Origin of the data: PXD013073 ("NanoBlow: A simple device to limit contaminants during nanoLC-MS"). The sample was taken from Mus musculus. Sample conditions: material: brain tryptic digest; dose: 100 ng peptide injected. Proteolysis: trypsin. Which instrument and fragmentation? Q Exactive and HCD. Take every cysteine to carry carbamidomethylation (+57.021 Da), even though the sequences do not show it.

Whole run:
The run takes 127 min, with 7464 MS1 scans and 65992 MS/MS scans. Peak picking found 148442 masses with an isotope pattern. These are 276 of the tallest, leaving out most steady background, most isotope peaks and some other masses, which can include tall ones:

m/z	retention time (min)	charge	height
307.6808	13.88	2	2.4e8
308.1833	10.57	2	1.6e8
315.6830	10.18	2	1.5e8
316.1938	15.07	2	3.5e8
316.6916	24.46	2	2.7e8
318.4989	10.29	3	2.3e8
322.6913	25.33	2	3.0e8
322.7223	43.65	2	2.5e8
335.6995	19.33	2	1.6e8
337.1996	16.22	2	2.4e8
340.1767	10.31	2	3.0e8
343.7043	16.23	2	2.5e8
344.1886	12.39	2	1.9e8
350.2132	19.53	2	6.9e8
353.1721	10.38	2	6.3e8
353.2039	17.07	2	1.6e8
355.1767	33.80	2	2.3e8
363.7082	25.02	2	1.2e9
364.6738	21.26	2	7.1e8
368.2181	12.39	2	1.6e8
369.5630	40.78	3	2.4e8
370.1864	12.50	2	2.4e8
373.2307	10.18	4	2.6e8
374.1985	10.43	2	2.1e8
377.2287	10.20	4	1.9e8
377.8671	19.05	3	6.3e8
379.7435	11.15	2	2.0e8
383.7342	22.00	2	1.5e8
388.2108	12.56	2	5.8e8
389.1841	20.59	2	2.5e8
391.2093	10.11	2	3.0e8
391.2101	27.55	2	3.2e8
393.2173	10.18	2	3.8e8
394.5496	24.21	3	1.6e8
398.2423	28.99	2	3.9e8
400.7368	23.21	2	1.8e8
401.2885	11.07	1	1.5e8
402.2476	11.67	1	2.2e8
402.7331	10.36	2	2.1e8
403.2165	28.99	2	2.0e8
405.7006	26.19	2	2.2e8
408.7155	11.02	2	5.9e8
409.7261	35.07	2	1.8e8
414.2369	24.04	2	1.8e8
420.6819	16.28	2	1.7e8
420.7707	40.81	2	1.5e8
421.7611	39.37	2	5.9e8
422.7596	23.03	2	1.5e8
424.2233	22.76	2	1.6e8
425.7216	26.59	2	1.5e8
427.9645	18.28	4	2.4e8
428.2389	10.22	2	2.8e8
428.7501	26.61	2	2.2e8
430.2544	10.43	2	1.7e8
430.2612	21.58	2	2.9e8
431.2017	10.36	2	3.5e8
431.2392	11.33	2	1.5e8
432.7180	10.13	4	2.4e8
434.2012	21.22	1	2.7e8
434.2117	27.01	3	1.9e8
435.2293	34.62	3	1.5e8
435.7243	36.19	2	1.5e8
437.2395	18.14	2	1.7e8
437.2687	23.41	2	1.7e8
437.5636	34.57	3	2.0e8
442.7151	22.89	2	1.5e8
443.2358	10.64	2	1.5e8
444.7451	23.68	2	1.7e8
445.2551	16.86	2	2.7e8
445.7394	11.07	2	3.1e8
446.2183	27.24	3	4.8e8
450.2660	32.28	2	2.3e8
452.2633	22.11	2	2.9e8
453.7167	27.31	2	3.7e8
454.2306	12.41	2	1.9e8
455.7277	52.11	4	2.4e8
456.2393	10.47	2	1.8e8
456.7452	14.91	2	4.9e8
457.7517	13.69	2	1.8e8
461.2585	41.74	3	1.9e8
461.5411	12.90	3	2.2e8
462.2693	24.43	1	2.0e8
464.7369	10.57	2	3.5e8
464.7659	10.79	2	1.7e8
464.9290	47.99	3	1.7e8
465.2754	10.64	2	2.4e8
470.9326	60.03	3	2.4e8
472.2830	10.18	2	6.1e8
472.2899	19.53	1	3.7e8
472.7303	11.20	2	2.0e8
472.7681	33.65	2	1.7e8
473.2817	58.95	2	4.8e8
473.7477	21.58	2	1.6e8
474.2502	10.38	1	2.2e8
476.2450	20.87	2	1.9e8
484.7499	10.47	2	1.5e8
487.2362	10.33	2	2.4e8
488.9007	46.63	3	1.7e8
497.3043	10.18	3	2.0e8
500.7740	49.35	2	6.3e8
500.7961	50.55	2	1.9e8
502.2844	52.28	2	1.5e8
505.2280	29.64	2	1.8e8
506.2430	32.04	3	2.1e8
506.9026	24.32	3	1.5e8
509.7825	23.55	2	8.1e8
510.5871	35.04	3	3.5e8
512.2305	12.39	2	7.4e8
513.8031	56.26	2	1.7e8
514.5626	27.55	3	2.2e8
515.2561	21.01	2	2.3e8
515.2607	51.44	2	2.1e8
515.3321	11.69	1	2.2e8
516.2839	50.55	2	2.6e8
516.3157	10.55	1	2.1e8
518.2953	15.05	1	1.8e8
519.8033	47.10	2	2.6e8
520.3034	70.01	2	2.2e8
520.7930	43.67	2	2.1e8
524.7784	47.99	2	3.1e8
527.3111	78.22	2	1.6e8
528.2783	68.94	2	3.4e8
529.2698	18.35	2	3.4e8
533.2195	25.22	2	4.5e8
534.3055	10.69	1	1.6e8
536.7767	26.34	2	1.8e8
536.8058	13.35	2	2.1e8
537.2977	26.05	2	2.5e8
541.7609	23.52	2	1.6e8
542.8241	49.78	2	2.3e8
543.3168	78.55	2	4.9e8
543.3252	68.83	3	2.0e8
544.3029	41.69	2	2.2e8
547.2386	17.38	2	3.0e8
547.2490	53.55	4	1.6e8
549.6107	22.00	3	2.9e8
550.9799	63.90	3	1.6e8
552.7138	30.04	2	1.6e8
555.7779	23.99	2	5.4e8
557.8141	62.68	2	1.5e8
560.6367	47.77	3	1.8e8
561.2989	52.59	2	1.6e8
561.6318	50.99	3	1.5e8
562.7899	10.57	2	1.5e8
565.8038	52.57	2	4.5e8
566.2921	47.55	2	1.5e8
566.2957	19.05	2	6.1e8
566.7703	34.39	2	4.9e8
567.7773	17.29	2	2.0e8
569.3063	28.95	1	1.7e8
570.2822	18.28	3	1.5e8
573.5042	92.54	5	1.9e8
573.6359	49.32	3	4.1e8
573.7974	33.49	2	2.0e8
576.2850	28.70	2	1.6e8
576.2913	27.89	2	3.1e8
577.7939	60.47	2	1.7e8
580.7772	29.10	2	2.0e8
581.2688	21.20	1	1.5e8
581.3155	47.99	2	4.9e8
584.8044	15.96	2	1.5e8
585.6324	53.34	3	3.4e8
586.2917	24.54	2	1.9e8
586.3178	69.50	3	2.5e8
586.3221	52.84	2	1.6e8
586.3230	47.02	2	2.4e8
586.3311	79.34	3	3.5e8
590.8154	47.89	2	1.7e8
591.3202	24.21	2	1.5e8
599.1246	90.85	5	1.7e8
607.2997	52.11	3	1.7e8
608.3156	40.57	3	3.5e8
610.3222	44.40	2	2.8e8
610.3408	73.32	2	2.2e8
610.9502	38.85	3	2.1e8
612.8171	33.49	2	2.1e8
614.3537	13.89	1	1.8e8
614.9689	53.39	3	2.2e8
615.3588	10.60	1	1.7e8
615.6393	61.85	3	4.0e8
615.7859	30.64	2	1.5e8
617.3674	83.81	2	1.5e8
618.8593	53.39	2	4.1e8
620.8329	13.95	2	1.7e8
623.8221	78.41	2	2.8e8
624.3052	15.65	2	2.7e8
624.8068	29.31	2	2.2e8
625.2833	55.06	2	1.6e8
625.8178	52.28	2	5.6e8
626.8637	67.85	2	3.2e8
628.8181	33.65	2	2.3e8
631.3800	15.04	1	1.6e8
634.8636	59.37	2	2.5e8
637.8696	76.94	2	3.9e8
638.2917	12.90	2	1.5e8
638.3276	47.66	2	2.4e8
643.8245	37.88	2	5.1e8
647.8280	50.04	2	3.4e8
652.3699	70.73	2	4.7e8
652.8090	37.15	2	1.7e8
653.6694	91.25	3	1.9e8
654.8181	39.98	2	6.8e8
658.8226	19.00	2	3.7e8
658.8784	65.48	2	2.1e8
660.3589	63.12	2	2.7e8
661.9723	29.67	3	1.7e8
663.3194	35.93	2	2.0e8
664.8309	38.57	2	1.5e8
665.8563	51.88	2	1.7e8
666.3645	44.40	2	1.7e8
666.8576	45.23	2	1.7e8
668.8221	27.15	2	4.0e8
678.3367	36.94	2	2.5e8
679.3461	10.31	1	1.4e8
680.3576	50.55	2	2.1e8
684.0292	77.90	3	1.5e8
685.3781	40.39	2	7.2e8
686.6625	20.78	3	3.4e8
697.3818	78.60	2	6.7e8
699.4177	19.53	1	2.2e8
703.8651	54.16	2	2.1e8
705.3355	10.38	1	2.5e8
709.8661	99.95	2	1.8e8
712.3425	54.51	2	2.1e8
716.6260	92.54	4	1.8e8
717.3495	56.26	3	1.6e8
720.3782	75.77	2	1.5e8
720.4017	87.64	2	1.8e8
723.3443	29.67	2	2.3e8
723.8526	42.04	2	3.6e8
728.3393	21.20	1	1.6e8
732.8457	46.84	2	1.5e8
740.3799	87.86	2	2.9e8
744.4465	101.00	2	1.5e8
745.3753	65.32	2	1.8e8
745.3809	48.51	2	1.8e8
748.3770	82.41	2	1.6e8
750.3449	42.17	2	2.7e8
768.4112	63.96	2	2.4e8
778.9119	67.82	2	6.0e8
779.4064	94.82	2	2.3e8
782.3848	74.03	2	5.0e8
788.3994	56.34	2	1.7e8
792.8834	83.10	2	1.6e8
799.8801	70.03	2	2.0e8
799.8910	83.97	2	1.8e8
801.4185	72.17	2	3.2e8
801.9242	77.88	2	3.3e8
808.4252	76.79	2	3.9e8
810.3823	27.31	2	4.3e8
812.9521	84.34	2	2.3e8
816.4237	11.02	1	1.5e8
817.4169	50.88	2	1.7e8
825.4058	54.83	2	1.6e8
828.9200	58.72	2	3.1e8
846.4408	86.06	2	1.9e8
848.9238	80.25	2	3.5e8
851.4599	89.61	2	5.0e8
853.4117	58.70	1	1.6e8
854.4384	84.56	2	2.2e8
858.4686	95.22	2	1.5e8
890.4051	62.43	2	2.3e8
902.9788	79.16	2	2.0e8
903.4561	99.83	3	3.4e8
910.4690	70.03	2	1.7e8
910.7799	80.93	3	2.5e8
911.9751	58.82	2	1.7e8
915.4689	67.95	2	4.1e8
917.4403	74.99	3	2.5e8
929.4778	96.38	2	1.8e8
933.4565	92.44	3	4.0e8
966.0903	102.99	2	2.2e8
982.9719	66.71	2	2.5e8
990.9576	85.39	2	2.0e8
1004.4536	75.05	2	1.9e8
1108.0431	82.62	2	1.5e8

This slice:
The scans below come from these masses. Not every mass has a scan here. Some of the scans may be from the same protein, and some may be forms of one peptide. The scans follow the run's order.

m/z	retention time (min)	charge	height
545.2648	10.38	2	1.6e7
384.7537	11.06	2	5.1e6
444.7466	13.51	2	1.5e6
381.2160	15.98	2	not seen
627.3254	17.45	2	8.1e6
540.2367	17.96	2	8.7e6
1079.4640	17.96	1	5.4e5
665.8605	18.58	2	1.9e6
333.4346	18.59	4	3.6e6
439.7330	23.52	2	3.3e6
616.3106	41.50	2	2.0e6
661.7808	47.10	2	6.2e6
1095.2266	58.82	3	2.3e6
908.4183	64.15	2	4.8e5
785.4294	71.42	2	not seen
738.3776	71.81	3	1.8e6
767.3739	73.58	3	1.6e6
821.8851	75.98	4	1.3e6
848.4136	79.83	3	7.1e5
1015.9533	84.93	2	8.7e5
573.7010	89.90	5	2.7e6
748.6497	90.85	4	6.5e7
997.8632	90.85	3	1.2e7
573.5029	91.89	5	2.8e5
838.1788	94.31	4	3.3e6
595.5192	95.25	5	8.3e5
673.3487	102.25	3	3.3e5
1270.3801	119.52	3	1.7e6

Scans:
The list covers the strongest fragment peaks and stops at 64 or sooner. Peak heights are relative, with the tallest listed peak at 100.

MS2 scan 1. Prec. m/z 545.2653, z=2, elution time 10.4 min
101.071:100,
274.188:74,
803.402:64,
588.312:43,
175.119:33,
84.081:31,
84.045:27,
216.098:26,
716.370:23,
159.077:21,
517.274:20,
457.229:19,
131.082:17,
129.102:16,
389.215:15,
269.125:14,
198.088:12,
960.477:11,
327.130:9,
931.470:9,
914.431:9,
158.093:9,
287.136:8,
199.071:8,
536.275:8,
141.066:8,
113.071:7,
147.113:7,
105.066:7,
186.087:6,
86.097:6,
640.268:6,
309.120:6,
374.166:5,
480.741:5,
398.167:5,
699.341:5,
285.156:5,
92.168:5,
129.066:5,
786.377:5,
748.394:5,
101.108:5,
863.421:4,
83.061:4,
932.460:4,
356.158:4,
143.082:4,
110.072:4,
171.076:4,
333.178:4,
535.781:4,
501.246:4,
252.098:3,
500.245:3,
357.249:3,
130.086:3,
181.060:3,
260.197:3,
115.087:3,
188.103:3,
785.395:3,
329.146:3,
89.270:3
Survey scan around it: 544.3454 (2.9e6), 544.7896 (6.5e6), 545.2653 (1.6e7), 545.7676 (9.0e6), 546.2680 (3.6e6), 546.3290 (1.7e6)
Top hit: ASQSQAQDVR
Match confidence: 0.99
Annotated peaks:
mz,ion
84.045,Q-NH3 immonium
101.071,Q immonium
131.082,a2
141.066,b2-H2O
158.093,y1-NH3
159.077,b2
175.119,y1
188.103,internal SQ-CO
198.088,internal SQ-H2O
216.098,internal SQ
269.125,b3-H2O
274.188,y2
287.136,b3
356.158,b4-H2O
374.166,b4
389.215,y3
457.229,y8-H2O^2+
500.245,y4-NH3
517.274,y4
588.312,y5
699.341,y6-NH3
716.370,y6
785.395,y7-H2O
786.377,y7-NH3
803.402,y7
914.431,y8-NH3

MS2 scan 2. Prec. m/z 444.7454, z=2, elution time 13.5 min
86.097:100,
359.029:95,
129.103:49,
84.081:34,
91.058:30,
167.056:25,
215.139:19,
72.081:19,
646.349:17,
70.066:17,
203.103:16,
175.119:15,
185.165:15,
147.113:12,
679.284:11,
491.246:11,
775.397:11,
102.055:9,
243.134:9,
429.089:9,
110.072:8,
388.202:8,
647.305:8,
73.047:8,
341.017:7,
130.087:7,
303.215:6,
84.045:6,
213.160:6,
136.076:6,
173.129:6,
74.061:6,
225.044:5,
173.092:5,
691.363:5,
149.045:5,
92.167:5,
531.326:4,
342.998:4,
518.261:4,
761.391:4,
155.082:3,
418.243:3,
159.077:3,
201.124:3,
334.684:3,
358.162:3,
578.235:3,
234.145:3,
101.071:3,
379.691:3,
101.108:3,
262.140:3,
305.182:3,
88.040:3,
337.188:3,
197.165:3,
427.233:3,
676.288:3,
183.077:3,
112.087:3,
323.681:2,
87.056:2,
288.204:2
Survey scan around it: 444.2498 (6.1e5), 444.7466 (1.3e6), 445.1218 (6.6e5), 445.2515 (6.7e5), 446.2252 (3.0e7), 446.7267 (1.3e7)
Top hit: LEDIDRK
Match confidence: 0.99
Annotated peaks:
mz,ion
84.045,E-H2O immonium
84.081,K-NH3 immonium
86.097,L/I immonium
88.040,D immonium
101.108,K immonium
102.055,E immonium
112.087,R-NH3 immonium
129.103,y1-H2O
130.087,y1-NH3
147.113,y1
215.139,a2
243.134,b2
303.215,y2
323.681,y5^2+
358.162,b3
379.691,y6-NH3^2+
388.202,y6^2+
418.243,y3
531.326,y4
646.349,y5
775.397,y6

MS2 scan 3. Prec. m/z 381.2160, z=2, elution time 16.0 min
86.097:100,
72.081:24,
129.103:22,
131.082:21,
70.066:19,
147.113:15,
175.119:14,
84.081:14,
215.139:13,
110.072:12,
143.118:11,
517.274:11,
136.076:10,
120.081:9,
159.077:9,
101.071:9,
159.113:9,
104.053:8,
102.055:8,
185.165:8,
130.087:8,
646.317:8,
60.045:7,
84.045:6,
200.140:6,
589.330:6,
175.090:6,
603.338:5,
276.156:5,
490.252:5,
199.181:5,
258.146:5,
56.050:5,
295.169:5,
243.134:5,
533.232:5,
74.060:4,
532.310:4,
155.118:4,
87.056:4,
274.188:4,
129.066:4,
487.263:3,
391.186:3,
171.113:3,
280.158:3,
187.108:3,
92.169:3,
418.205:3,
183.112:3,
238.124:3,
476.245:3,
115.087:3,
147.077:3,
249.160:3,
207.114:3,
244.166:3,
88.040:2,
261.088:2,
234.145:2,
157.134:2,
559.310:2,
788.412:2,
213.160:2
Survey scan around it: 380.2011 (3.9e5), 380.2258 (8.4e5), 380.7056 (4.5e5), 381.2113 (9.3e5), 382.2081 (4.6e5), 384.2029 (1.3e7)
Top hit: GTVTLDR
Match confidence: 0.35
Annotated peaks:
mz,ion
72.081,V immonium
74.060,T immonium
86.097,L/I immonium
88.040,D immonium
131.082,a2
159.077,b2
175.119,y1
258.146,b3
603.338,y5

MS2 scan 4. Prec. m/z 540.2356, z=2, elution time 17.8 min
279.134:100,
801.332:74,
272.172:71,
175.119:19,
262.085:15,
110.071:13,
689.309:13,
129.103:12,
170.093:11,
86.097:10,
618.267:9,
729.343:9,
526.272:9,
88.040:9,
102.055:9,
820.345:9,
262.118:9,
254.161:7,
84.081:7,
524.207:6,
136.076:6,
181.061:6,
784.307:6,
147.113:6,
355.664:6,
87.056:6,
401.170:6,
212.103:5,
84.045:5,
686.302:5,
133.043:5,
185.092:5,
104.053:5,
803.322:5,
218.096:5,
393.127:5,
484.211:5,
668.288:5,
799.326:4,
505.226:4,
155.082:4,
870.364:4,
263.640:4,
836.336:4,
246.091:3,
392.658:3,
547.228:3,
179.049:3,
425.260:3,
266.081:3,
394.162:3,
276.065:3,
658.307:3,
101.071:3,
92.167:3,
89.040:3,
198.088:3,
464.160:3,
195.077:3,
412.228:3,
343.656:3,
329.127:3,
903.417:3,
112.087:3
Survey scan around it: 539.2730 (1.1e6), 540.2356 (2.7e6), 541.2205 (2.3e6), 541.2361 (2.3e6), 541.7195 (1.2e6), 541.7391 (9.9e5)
Top hit: RPSANCDPY
Match confidence: 0.95
Annotated peaks:
mz,ion
87.056,N immonium
88.040,D immonium
112.087,R-NH3 immonium
133.043,C(cam) immonium
136.076,Y immonium
254.161,b2
263.640,b5^2+
279.134,y2
343.656,b6^2+
392.658,b7-NH3^2+
394.162,y3
401.170,b7^2+
412.228,b4
526.272,b5
658.307,a6
668.288,b6-H2O
686.302,b6
784.307,b7-NH3
801.332,b7

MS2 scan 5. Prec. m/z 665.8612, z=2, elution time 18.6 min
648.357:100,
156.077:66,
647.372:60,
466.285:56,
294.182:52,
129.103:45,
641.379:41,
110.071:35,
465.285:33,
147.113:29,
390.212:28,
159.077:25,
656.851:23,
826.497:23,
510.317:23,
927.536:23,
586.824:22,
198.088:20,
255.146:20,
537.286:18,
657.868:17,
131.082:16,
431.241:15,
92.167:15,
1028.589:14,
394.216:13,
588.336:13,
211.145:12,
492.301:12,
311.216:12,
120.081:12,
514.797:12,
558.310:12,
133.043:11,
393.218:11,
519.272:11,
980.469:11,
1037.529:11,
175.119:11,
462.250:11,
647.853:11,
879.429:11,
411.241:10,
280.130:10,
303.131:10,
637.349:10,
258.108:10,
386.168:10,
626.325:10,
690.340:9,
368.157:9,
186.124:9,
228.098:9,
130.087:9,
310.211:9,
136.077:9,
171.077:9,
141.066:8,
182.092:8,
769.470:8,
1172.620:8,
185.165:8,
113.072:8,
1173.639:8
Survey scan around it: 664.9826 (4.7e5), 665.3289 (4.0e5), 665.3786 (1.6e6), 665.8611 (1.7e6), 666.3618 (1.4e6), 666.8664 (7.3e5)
Top hit: GTGSTTGKPLHFK
Match confidence: 0.99
Annotated peaks:
mz,ion
110.071,H immonium
120.081,F immonium
129.103,y1-H2O
130.087,y1-NH3
131.082,a2
141.066,b2-H2O
147.113,y1
159.077,b2
198.088,b3-H2O
294.182,y2
303.131,b4
386.168,b5-H2O
431.241,y3
514.797,y9^2+
519.272,b11^2+
558.310,y10^2+
586.824,y11^2+
637.349,y12^2+
641.379,y5
656.851,precursor-H2O^2+
690.340,b8
769.470,y6
826.497,y7
927.536,y8
1028.589,y9
1037.529,b11

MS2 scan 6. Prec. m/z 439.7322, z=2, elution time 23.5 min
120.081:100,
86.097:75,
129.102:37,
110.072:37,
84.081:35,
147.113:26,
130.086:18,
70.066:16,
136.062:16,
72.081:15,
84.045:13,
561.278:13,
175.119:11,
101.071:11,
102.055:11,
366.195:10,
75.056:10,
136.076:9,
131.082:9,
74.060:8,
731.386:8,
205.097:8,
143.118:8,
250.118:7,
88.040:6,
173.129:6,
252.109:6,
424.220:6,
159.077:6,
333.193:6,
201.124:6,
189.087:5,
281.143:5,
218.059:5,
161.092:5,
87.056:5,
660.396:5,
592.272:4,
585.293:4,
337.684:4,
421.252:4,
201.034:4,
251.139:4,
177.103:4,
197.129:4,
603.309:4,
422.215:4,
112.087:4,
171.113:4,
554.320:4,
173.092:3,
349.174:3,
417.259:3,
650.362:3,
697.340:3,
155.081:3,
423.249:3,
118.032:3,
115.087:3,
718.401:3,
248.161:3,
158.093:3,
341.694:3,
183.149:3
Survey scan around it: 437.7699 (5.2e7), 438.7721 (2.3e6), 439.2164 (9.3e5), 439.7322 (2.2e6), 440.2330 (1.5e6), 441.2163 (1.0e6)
Top hit: FGIHNYK
Match confidence: 0.99
Annotated peaks:
mz,ion
84.081,K-NH3 immonium
86.097,L/I immonium
87.056,N immonium
110.072,H immonium
120.081,F immonium
129.102,y1-H2O
130.086,y1-NH3
136.076,Y immonium
143.118,internal GI-CO
147.113,y1
171.113,internal GI
177.103,a2
205.097,b2
252.109,internal HN
281.143,y4^2+
337.684,y5^2+
366.195,y6^2+
422.215,internal GIHN
424.220,y3
561.278,y4
731.386,y6

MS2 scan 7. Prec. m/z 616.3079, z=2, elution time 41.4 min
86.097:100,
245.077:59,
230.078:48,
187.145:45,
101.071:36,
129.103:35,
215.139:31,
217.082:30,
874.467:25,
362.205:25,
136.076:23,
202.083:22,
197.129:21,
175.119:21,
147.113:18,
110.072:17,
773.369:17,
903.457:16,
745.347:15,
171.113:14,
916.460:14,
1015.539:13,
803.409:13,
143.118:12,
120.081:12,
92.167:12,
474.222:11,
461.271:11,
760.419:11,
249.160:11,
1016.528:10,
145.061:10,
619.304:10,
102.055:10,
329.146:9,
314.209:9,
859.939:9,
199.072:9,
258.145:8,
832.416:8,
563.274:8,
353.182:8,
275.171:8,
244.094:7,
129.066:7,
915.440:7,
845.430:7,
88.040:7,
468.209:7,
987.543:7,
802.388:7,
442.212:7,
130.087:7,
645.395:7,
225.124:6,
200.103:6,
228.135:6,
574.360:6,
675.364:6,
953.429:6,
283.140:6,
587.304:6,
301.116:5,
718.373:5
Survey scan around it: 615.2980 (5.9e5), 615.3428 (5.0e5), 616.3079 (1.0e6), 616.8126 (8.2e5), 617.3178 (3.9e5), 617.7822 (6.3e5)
Top hit: DEINDALVSQK
Match confidence: 0.90
Annotated peaks:
mz,ion
86.097,L/I immonium
88.040,a1
101.071,Q immonium
102.055,E immonium
129.103,y1-H2O
130.087,y1-NH3
147.113,y1
217.082,a2
245.077,b2
258.145,y2-NH3
275.171,y2
301.116,internal NDA
362.205,y3
461.271,y4
574.360,y5
645.395,y6
760.419,y7
874.467,y8
987.543,y9

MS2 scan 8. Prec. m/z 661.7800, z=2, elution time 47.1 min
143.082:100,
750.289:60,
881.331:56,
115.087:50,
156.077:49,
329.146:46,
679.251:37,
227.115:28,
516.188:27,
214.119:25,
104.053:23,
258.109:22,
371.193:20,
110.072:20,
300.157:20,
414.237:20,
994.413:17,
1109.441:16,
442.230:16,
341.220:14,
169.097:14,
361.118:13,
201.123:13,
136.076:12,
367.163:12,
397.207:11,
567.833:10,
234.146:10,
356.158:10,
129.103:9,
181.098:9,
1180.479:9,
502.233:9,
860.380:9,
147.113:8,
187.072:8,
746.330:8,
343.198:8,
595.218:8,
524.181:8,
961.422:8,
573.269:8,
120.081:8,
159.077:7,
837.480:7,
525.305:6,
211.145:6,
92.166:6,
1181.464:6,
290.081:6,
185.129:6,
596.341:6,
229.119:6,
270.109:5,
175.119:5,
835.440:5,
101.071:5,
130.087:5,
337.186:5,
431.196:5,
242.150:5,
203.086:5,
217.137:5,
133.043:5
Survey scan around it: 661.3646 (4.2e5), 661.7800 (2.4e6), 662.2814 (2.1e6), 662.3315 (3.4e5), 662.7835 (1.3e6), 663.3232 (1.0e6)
Top hit: AAADLMAYCEAH
Match confidence: 0.99
Annotated peaks:
mz,ion
104.053,M immonium
110.072,H immonium
115.087,a2
133.043,C(cam) immonium
136.076,Y immonium
143.082,b2
156.077,y1
159.077,internal AD-CO
187.072,internal AD
201.123,internal DL-CO
203.086,internal MA
214.119,b3
227.115,y2
229.119,internal DL
258.109,internal AAD
290.081,internal CE
300.157,internal ADL
329.146,b4
356.158,y3
361.118,internal CEA
371.193,internal AADL
414.237,a5
431.196,internal ADLM
442.230,b5
516.188,y4
524.181,internal AYCE
573.269,b6
679.251,y5
750.289,y6
881.331,y7
994.413,y8
1109.441,y9
1180.479,y10

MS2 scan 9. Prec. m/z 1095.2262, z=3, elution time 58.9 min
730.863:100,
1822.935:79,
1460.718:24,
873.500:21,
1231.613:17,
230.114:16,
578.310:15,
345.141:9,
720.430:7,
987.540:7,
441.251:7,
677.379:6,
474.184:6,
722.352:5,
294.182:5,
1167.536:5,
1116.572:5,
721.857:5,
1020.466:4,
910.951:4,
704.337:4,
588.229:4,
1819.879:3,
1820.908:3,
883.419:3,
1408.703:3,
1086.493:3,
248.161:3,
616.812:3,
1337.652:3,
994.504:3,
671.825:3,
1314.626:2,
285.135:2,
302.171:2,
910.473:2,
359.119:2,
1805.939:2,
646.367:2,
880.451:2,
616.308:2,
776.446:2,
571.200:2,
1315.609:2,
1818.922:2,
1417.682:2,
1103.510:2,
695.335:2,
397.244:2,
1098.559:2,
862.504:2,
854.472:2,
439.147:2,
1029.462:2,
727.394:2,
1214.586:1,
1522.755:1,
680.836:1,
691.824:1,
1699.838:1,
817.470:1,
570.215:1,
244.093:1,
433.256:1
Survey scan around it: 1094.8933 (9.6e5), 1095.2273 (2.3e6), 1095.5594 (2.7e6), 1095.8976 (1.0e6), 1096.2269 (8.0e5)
Top hit: no reliable match

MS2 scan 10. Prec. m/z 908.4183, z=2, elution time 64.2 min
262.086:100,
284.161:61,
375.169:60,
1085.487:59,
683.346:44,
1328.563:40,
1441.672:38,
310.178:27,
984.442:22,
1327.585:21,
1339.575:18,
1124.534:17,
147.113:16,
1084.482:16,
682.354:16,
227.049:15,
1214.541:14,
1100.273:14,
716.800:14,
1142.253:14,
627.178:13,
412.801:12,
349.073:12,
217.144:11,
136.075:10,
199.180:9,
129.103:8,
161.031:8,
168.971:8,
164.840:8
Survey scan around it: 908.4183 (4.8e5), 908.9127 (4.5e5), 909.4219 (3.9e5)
Top hit: TCLLNETGDEPFQ[+0.9840]YK
Match confidence: 0.95
Annotated peaks:
mz,ion
129.103,y1-H2O
136.075,Y immonium
147.113,y1
262.086,b2
310.178,y2
375.169,b3
683.346,y5
984.442,y8
1085.487,y9
1214.541,y10
1328.563,y11
1441.672,y12

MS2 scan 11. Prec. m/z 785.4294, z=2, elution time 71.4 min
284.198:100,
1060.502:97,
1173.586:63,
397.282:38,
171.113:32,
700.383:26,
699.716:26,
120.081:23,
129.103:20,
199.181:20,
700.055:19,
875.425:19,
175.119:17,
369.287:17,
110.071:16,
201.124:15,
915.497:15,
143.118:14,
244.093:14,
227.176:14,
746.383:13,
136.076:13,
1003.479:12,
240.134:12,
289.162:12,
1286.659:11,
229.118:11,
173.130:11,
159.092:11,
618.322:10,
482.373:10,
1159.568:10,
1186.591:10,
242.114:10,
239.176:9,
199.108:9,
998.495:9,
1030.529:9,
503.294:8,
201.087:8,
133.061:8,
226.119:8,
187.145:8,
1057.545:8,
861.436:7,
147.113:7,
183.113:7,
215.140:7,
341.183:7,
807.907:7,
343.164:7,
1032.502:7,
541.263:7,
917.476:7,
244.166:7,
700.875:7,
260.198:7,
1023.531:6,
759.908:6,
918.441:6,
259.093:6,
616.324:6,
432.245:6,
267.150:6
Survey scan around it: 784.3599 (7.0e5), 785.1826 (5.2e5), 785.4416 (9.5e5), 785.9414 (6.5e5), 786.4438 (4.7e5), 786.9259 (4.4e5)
Top hit: GILILGQEQDTLGGR
Match confidence: 0.99
Annotated peaks:
mz,ion
143.118,a2
171.113,b2
175.119,y1
187.145,internal TL-CO
199.181,internal IL-CO
215.140,internal TL
227.176,internal IL
244.093,internal QD
284.198,b3
289.162,y3
369.287,a4
397.282,b4
503.294,y5
618.322,y6
700.383,y13^2+
746.383,y7
875.425,y8
1003.479,y9
1060.502,y10
1173.586,y11
1286.659,y12

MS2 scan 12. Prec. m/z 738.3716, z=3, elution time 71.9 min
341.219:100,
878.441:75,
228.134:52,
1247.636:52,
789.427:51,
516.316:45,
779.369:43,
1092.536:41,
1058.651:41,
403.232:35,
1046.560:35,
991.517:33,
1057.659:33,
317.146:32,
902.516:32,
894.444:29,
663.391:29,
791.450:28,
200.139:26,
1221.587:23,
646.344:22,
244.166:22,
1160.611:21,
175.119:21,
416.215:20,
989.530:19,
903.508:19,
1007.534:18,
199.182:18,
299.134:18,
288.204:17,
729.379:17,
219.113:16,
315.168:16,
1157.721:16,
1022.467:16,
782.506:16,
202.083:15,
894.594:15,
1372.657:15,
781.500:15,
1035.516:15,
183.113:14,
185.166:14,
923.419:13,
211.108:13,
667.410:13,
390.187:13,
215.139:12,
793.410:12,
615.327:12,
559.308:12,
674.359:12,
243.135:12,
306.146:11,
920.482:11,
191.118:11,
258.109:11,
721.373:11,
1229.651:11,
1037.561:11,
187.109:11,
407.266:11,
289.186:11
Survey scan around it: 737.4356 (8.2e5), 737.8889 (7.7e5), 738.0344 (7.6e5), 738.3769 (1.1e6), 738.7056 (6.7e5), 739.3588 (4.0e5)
Top hit: LGEHNIDVLEGGEQFIDAEK
Match confidence: 0.45
Annotated peaks:
mz,ion
219.113,b4^2+
390.187,b7^2+
646.344,b6-H2O
779.369,b7
878.441,b8
991.517,b9

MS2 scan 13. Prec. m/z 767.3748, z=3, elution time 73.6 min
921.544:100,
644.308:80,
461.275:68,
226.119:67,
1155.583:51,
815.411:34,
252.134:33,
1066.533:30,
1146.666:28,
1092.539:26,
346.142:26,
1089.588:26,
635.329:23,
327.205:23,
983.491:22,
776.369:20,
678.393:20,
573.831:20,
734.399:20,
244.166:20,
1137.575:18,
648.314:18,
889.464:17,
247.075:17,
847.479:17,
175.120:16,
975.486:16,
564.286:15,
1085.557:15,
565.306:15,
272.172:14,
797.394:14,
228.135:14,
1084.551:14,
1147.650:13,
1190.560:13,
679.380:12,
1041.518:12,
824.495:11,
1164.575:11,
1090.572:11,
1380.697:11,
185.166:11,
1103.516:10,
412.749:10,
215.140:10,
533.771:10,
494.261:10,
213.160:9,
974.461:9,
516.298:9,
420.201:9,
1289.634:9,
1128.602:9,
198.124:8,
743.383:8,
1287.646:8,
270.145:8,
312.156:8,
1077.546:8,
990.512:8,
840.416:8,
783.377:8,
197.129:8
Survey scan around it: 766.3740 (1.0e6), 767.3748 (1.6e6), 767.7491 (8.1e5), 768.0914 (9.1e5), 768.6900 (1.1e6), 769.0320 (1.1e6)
Top hit: ECHPPVAETLSSTLQEVNMR picked at isotope +2
Match confidence: 0.90
Annotated peaks:
mz,ion
175.120,y1
420.201,y3
648.314,y5
776.369,y6
889.464,y7
990.512,y8
1077.546,y9
1164.575,y10

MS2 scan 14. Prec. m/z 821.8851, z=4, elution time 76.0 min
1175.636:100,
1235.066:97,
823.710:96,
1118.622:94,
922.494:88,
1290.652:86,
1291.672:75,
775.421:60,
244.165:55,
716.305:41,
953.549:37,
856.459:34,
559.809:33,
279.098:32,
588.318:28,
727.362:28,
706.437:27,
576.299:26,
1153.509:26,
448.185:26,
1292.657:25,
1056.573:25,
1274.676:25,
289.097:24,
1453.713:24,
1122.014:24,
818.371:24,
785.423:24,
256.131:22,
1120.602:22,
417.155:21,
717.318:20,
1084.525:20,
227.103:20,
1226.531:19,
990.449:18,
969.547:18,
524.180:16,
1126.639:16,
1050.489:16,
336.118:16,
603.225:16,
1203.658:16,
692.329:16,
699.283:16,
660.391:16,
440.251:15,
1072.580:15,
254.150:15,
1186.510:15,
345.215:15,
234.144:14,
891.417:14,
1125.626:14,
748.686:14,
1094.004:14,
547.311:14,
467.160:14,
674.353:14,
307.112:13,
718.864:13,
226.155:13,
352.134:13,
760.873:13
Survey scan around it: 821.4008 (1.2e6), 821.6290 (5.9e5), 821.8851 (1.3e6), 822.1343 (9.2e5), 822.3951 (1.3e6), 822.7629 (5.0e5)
Top hit: no reliable match
Several fragments fit a peptide of similar m/z: GMYDGPVFDLTTTPK, charge 2, m/z 821.40; its peaks: y2 244.165, y3 345.215, b3 352.134, b4 467.160, b5 524.180, y5 547.311, y6 660.391, y7 775.421, y8 922.494, y11 1175.636, y12 1290.652, y13 1453.713

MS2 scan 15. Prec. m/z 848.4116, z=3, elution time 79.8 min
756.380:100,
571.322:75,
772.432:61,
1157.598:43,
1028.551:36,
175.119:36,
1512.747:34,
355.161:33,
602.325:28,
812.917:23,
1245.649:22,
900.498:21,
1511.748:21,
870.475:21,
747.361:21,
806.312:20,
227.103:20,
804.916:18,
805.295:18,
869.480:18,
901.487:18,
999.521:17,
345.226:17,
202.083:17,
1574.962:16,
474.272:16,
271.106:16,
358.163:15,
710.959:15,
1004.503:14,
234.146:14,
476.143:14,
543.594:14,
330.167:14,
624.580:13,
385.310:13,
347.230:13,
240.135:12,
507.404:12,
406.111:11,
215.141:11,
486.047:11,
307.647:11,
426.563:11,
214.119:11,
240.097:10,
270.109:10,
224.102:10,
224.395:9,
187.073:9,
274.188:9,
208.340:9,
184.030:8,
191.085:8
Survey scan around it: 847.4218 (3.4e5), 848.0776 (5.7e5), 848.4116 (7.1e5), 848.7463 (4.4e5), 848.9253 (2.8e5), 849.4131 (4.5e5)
Top hit: ACDELTDILPEQEQQGLQEAVR picked at isotope +1
Match confidence: 0.99
Annotated peaks:
mz,ion
175.119,y1
215.141,internal LT
227.103,internal PE
274.188,y2
330.167,internal LTD
345.226,y3
355.161,internal PEQ
358.163,internal DEL
474.272,y4
476.143,b4
602.325,y5
747.361,y13-H2O^2+
756.380,y13^2+
772.432,y7
805.295,b7
812.917,y14^2+
900.498,y8
1028.551,y9
1157.598,y10
1511.748,y13
1512.747,y13 isotope

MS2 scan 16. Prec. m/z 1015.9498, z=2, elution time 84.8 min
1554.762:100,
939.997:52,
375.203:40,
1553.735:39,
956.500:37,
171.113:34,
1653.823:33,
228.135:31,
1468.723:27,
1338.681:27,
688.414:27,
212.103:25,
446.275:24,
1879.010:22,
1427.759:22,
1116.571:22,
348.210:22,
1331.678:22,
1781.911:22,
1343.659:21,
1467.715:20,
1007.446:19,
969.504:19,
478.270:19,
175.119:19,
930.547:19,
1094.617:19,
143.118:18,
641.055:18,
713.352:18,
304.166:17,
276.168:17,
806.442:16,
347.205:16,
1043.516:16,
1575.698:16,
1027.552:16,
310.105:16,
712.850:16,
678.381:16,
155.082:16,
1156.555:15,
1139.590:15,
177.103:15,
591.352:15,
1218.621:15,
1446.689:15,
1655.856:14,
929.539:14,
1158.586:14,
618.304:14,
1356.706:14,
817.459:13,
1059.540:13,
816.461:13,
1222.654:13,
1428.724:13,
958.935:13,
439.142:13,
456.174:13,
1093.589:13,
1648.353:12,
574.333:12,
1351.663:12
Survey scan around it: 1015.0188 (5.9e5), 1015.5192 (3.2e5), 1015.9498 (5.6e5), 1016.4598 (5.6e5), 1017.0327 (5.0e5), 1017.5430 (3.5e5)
Top hit: NPDEEDNTFYQSLMSLK
Match confidence: 0.90
Annotated peaks:
mz,ion
212.103,b2
310.105,b3-NH3
439.142,b4-NH3
456.174,b4
478.270,y4
574.333,y5-NH3
591.352,y5
678.381,y6
806.442,y7
958.935,y16^2+
969.504,y8
1007.446,precursor-NH3^2+
1116.571,y9
1331.678,y11
1446.689,y12

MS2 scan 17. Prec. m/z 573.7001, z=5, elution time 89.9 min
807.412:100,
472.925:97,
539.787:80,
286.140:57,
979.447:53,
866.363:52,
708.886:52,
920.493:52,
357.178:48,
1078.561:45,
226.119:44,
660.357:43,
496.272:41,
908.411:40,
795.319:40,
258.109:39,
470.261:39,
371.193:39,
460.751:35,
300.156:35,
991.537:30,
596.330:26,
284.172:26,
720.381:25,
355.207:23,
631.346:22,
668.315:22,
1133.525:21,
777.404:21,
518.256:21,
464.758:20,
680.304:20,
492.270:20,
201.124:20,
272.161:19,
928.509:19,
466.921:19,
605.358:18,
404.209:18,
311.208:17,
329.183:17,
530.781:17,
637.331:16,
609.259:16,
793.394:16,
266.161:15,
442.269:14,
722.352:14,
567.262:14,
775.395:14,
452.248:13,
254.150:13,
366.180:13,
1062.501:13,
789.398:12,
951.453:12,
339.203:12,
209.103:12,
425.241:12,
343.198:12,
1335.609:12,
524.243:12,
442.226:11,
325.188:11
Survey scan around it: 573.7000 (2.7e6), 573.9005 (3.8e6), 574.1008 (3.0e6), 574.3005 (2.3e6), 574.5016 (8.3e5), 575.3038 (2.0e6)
Top hit: VADALAN[+0.9840]AAGHLDDLPGALSALSDLHAHK
Match confidence: 0.70
Alternative assignments: VADALANAAGHLDDLPGALSALSDLHAHK picked at isotope +1 (0.05)
Annotated peaks, assuming the first:
mz,ion
201.124,internal LS
209.103,internal HA
226.119,internal PGA
254.150,internal ALS-H2O
258.109,internal ADA
266.161,y2-H2O
272.161,internal ALS
284.172,y2
286.140,b3
300.156,internal DAL
329.183,a4
339.203,internal LPGA
343.198,internal ALSA
355.207,y3
357.178,b4
366.180,internal HLD
371.193,internal ADAL
404.209,y7^2+
442.269,a5
452.248,b5-H2O
460.751,y8^2+
470.261,b5
472.925,y14^3+
492.270,y4
496.272,y9^2+
530.781,y10-H2O^2+
539.787,y10^2+
596.330,y11^2+
605.358,y5
660.357,y13^2+
668.315,b14^2+
708.886,y14^2+
720.381,y6
775.395,y23^3+
789.398,y7-H2O
807.412,y7
920.493,y8
991.537,y9
1078.561,y10
1335.609,b14

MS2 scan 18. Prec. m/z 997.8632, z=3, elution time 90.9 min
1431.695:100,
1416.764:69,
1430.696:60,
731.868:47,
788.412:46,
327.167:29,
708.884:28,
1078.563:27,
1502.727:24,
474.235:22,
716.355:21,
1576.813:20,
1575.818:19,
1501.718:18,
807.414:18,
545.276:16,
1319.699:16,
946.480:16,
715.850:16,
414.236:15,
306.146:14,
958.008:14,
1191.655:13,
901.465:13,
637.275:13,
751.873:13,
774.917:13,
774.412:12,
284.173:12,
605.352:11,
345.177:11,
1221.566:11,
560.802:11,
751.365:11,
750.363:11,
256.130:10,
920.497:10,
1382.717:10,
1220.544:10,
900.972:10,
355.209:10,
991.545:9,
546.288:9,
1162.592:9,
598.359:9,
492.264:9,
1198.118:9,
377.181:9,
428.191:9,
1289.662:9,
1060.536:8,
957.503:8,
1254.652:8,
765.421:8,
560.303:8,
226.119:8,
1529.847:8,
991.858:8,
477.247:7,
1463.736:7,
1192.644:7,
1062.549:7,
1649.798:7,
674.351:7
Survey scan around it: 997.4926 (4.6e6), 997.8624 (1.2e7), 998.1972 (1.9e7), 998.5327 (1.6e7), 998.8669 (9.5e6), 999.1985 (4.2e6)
Top hit: KVADALANAAGHLDDLPGALSALSDLHAHK
Match confidence: 0.99
Annotated peaks:
mz,ion
226.119,internal PGA
284.173,y2
355.209,y3
414.236,b4
492.264,y4
560.303,b12^2+
560.802,b12^2+ isotope
598.359,b6
605.352,y5
674.351,b14^2+
708.884,y14^2+
731.868,b15^2+
765.421,y15^2+
788.412,b16^2+
807.414,y7
900.972,b19^2+
920.497,y8
957.503,b20^2+
958.008,b20^2+ isotope
991.545,y9
991.858,precursor-H2O^3+
1060.536,y10-H2O
1078.563,y10
1191.655,y11
1289.662,y26^2+
1319.699,y13
1382.717,y28^2+
1416.764,y14
1529.847,y15
1575.818,b16
1576.813,b16 isotope
Looks chimeric with: SVSAFAPICNPVLCSWGK, charge 2, m/z 996.99; its peaks: b4 345.177, y4 477.247, y5 637.275, y6 750.363, y8 946.480, y12 1430.696

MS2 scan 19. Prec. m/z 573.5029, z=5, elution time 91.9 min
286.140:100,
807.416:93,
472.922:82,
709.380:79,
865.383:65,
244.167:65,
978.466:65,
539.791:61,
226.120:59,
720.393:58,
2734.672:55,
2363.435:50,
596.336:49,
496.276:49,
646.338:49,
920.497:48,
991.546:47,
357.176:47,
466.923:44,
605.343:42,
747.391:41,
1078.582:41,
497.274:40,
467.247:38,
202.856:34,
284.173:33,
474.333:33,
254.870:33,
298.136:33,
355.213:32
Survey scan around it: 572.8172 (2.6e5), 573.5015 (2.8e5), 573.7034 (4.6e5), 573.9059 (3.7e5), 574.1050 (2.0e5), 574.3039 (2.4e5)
Relative to scan 18, the neutral mass is about 128.09 Da lighter. Recurring here: scan 18's y2, y3, y5, y7, y8, y9 and y10. Shifted by that mass: scan 18's b4 to 286.140 (b3 here).
Top hit: VADALANAAGHLDDLPGALSALSDLHAHK
Match confidence: 0.90
Annotated peaks:
mz,ion
226.120,internal PGA
284.173,y2
286.140,b3
355.213,y3
357.176,b4
472.922,y14^3+
496.276,y9^2+
497.274,internal PGALSA
539.791,y10^2+
596.336,y11^2+
605.343,y5
720.393,y6
807.416,y7
920.497,y8
991.546,y9
1078.582,y10

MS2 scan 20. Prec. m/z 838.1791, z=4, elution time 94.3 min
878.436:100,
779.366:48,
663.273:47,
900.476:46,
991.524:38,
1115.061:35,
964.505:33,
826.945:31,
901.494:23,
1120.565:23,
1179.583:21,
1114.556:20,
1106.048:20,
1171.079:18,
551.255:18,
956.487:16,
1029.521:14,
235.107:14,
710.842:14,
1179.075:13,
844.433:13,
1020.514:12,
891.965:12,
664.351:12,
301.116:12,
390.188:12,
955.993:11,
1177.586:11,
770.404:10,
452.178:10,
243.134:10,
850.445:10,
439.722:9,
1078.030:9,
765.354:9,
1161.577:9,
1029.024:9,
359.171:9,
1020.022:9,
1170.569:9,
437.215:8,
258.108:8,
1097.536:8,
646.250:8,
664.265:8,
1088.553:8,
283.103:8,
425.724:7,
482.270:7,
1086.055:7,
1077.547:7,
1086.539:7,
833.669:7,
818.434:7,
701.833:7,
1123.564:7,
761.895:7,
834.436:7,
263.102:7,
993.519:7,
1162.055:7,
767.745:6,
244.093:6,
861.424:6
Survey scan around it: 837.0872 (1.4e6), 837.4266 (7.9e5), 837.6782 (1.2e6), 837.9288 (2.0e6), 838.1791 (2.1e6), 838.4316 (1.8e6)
Top hit: LGEHNIDVLEGGEQFIDAEKIIRHPDYNK
Match confidence: 0.90
Annotated peaks:
mz,ion
244.093,internal EGG
390.188,b7^2+
437.215,b4
439.722,b8^2+
551.255,b5
779.366,b7
833.669,precursor-H2O^4+
850.445,a8
878.436,b8
991.524,b9
1120.565,b10
1171.079,y20-H2O^2+
1177.586,b11

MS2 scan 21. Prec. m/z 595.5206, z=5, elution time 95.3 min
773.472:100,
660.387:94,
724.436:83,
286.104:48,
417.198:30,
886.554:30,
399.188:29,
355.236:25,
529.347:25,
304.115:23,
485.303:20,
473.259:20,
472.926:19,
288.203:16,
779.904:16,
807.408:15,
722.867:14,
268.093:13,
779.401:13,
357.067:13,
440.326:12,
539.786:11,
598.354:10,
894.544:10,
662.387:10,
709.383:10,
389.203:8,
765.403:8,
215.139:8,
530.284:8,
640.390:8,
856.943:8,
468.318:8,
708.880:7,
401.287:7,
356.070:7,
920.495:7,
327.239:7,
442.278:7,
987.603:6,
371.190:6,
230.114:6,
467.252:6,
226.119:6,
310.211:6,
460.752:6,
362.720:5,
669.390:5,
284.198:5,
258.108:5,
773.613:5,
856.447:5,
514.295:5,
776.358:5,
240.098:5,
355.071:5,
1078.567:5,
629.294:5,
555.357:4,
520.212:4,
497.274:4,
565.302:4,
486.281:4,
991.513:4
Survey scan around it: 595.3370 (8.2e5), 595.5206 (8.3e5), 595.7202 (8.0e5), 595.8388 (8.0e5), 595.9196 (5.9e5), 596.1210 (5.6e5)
Top hit: KVADALANAAGHLD[-18.0106]DLPGALSALSDLHAHK
Match confidence: 0.20
Alternative assignments: KVADALANAAGHLDD[-18.0106]LPGALSALSDLHAHK (0.20)
Annotated peaks, assuming the first:
mz,ion
460.752,y8^2+
472.926,y14^3+
473.259,y14^3+ isotope
539.786,y10^2+
598.354,b6
669.390,b7
708.880,y14^2+
709.383,y14^2+ isotope
722.867,b15^2+
779.401,b16^2+
779.904,b16^2+ isotope
807.408,y7
856.447,b18^2+
856.943,b18^2+ isotope
920.495,y8
991.513,y9
1078.567,y10

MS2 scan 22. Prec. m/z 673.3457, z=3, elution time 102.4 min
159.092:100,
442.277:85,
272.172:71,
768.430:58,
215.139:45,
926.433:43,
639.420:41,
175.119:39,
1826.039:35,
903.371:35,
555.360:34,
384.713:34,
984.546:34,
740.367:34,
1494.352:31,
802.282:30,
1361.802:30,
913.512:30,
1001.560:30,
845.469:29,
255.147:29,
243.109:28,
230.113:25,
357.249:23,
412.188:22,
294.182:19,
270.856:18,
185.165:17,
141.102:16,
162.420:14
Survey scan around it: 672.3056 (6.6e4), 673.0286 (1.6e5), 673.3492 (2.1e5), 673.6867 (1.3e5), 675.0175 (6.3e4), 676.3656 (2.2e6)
Top hit: EN[+0.9840]LEDAFTIAETQLGIPR
Match confidence: 0.80
Alternative assignments: ENLEDAFTIAETQLGIPR picked at isotope +1 (0.10)
Annotated peaks, assuming the first:
mz,ion
175.119,y1
255.147,y2-NH3
272.172,y2
442.277,y4
555.360,y5
903.371,b8-H2O
913.512,y8
984.546,y9

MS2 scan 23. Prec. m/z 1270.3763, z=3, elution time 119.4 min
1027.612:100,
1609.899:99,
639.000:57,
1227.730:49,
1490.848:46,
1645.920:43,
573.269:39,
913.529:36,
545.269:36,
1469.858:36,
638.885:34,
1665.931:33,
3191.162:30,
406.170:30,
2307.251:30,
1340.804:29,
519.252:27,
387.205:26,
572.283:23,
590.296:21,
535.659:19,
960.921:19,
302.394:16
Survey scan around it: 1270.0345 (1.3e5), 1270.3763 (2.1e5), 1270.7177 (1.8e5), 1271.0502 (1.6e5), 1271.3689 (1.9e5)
Top hit: NSFGLAPAAPLQVHVPLSPN[+0.9840]QTVEISLPLNTVGSVLK
Match confidence: 0.50
Alternative assignments: NSFGLAPAAPLQVHVPLSPNQ[+0.9840]TVEISLPLNTVGSVLK (0.25); NSFGLAPAAPLQ[+0.9840]VHVPLSPNQTVEISLPLNTVGSVLK (0.05)
Annotated peaks, assuming the first:
mz,ion
406.170,b4
519.252,b5
572.283,b6-H2O
573.269,b6-NH3
590.296,b6
913.529,y9-NH3
1027.612,y10
1227.730,y12
1340.804,y13
1469.858,y14
1490.848,y28^2+
1645.920,y32^2+
2307.251,y22

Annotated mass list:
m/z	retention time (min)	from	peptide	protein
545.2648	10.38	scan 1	ASQSQAQDVR	Idh3b
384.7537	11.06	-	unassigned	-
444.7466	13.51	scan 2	LEDIDRK	Stam
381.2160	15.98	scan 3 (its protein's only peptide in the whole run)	GTVTLDR (only a guess)	Fmn1, if the peptide is right (rests on one peptide)
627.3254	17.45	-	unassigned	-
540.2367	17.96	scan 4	RPSANCDPY	Glul
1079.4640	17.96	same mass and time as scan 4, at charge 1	RPSANCDPY	Glul
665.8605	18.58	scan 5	GTGSTTGKPLHFK	Ppid
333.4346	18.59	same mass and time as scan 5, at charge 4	GTGSTTGKPLHFK	Ppid
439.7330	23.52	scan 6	FGIHNYK	Prkce
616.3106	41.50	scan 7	DEINDALVSQK	Mark1
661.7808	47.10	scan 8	AAADLMAYCEAH	Gng2
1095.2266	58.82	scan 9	unassigned	-
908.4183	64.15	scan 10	TCLLNETGDEPFQ[+0.9840]YK	Glul
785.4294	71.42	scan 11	GILILGQEQDTLGGR	Nptxr
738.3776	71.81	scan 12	LGEHNIDVLEGGEQFIDAEK (only a guess)	RIKEN cDNA 1810009J06 gene (Q9CPN7), if the peptide is right
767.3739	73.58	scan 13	ECHPPVAETLSSTLQEVNMR picked at isotope +2	Syne1
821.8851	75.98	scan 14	unassigned	-
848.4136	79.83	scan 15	ACDELTDILPEQEQQGLQEAVR picked at isotope +1	Syne1
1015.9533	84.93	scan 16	NPDEEDNTFYQSLMSLK	Lxn
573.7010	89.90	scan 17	VADALAN[+0.9840]AAGHLDDLPGALSALSDLHAHK (uncertain)	Hba-a1, if the peptide is right
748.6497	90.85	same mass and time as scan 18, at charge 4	KVADALANAAGHLDDLPGALSALSDLHAHK	Hba-a1
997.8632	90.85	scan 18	KVADALANAAGHLDDLPGALSALSDLHAHK	Hba-a1
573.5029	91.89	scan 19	VADALANAAGHLDDLPGALSALSDLHAHK	Hba-a1
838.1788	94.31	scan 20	LGEHNIDVLEGGEQFIDAEKIIRHPDYNK	RIKEN cDNA 1810009J06 gene (Q9CPN7)
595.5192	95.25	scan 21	KVADALANAAGHLD[-18.0106]DLPGALSALSDLHAHK (only a guess)	Hba-a1, if the peptide is right
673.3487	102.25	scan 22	EN[+0.9840]LEDAFTIAETQLGIPR (uncertain)	Syne1
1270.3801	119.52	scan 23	NSFGLAPAAPLQVHVPLSPN[+0.9840]QTVEISLPLNTVGSVLK (only a guess)	Ap1b1, if the peptide is right

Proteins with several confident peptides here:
- Scans 4 and 10: 2 peptides of Glutamine synthetase (Glul, P15105). These scans cover residues 341-349 and 358-372 of its 373 residues.
- Scans 13, 15 and 22: 3 peptides of Nesprin-1 (Syne1, Q6ZWR6). These scans cover residues 237-254, 981-1002 and 7203-7222 of its 8799 residues.
- Scans 18 and 19: 2 peptides of Alpha globin 1 (Hba-a1, Q91VB8). These scans cover residues 62-91 of its 142 residues. Scans 17 and 21 may belong here too.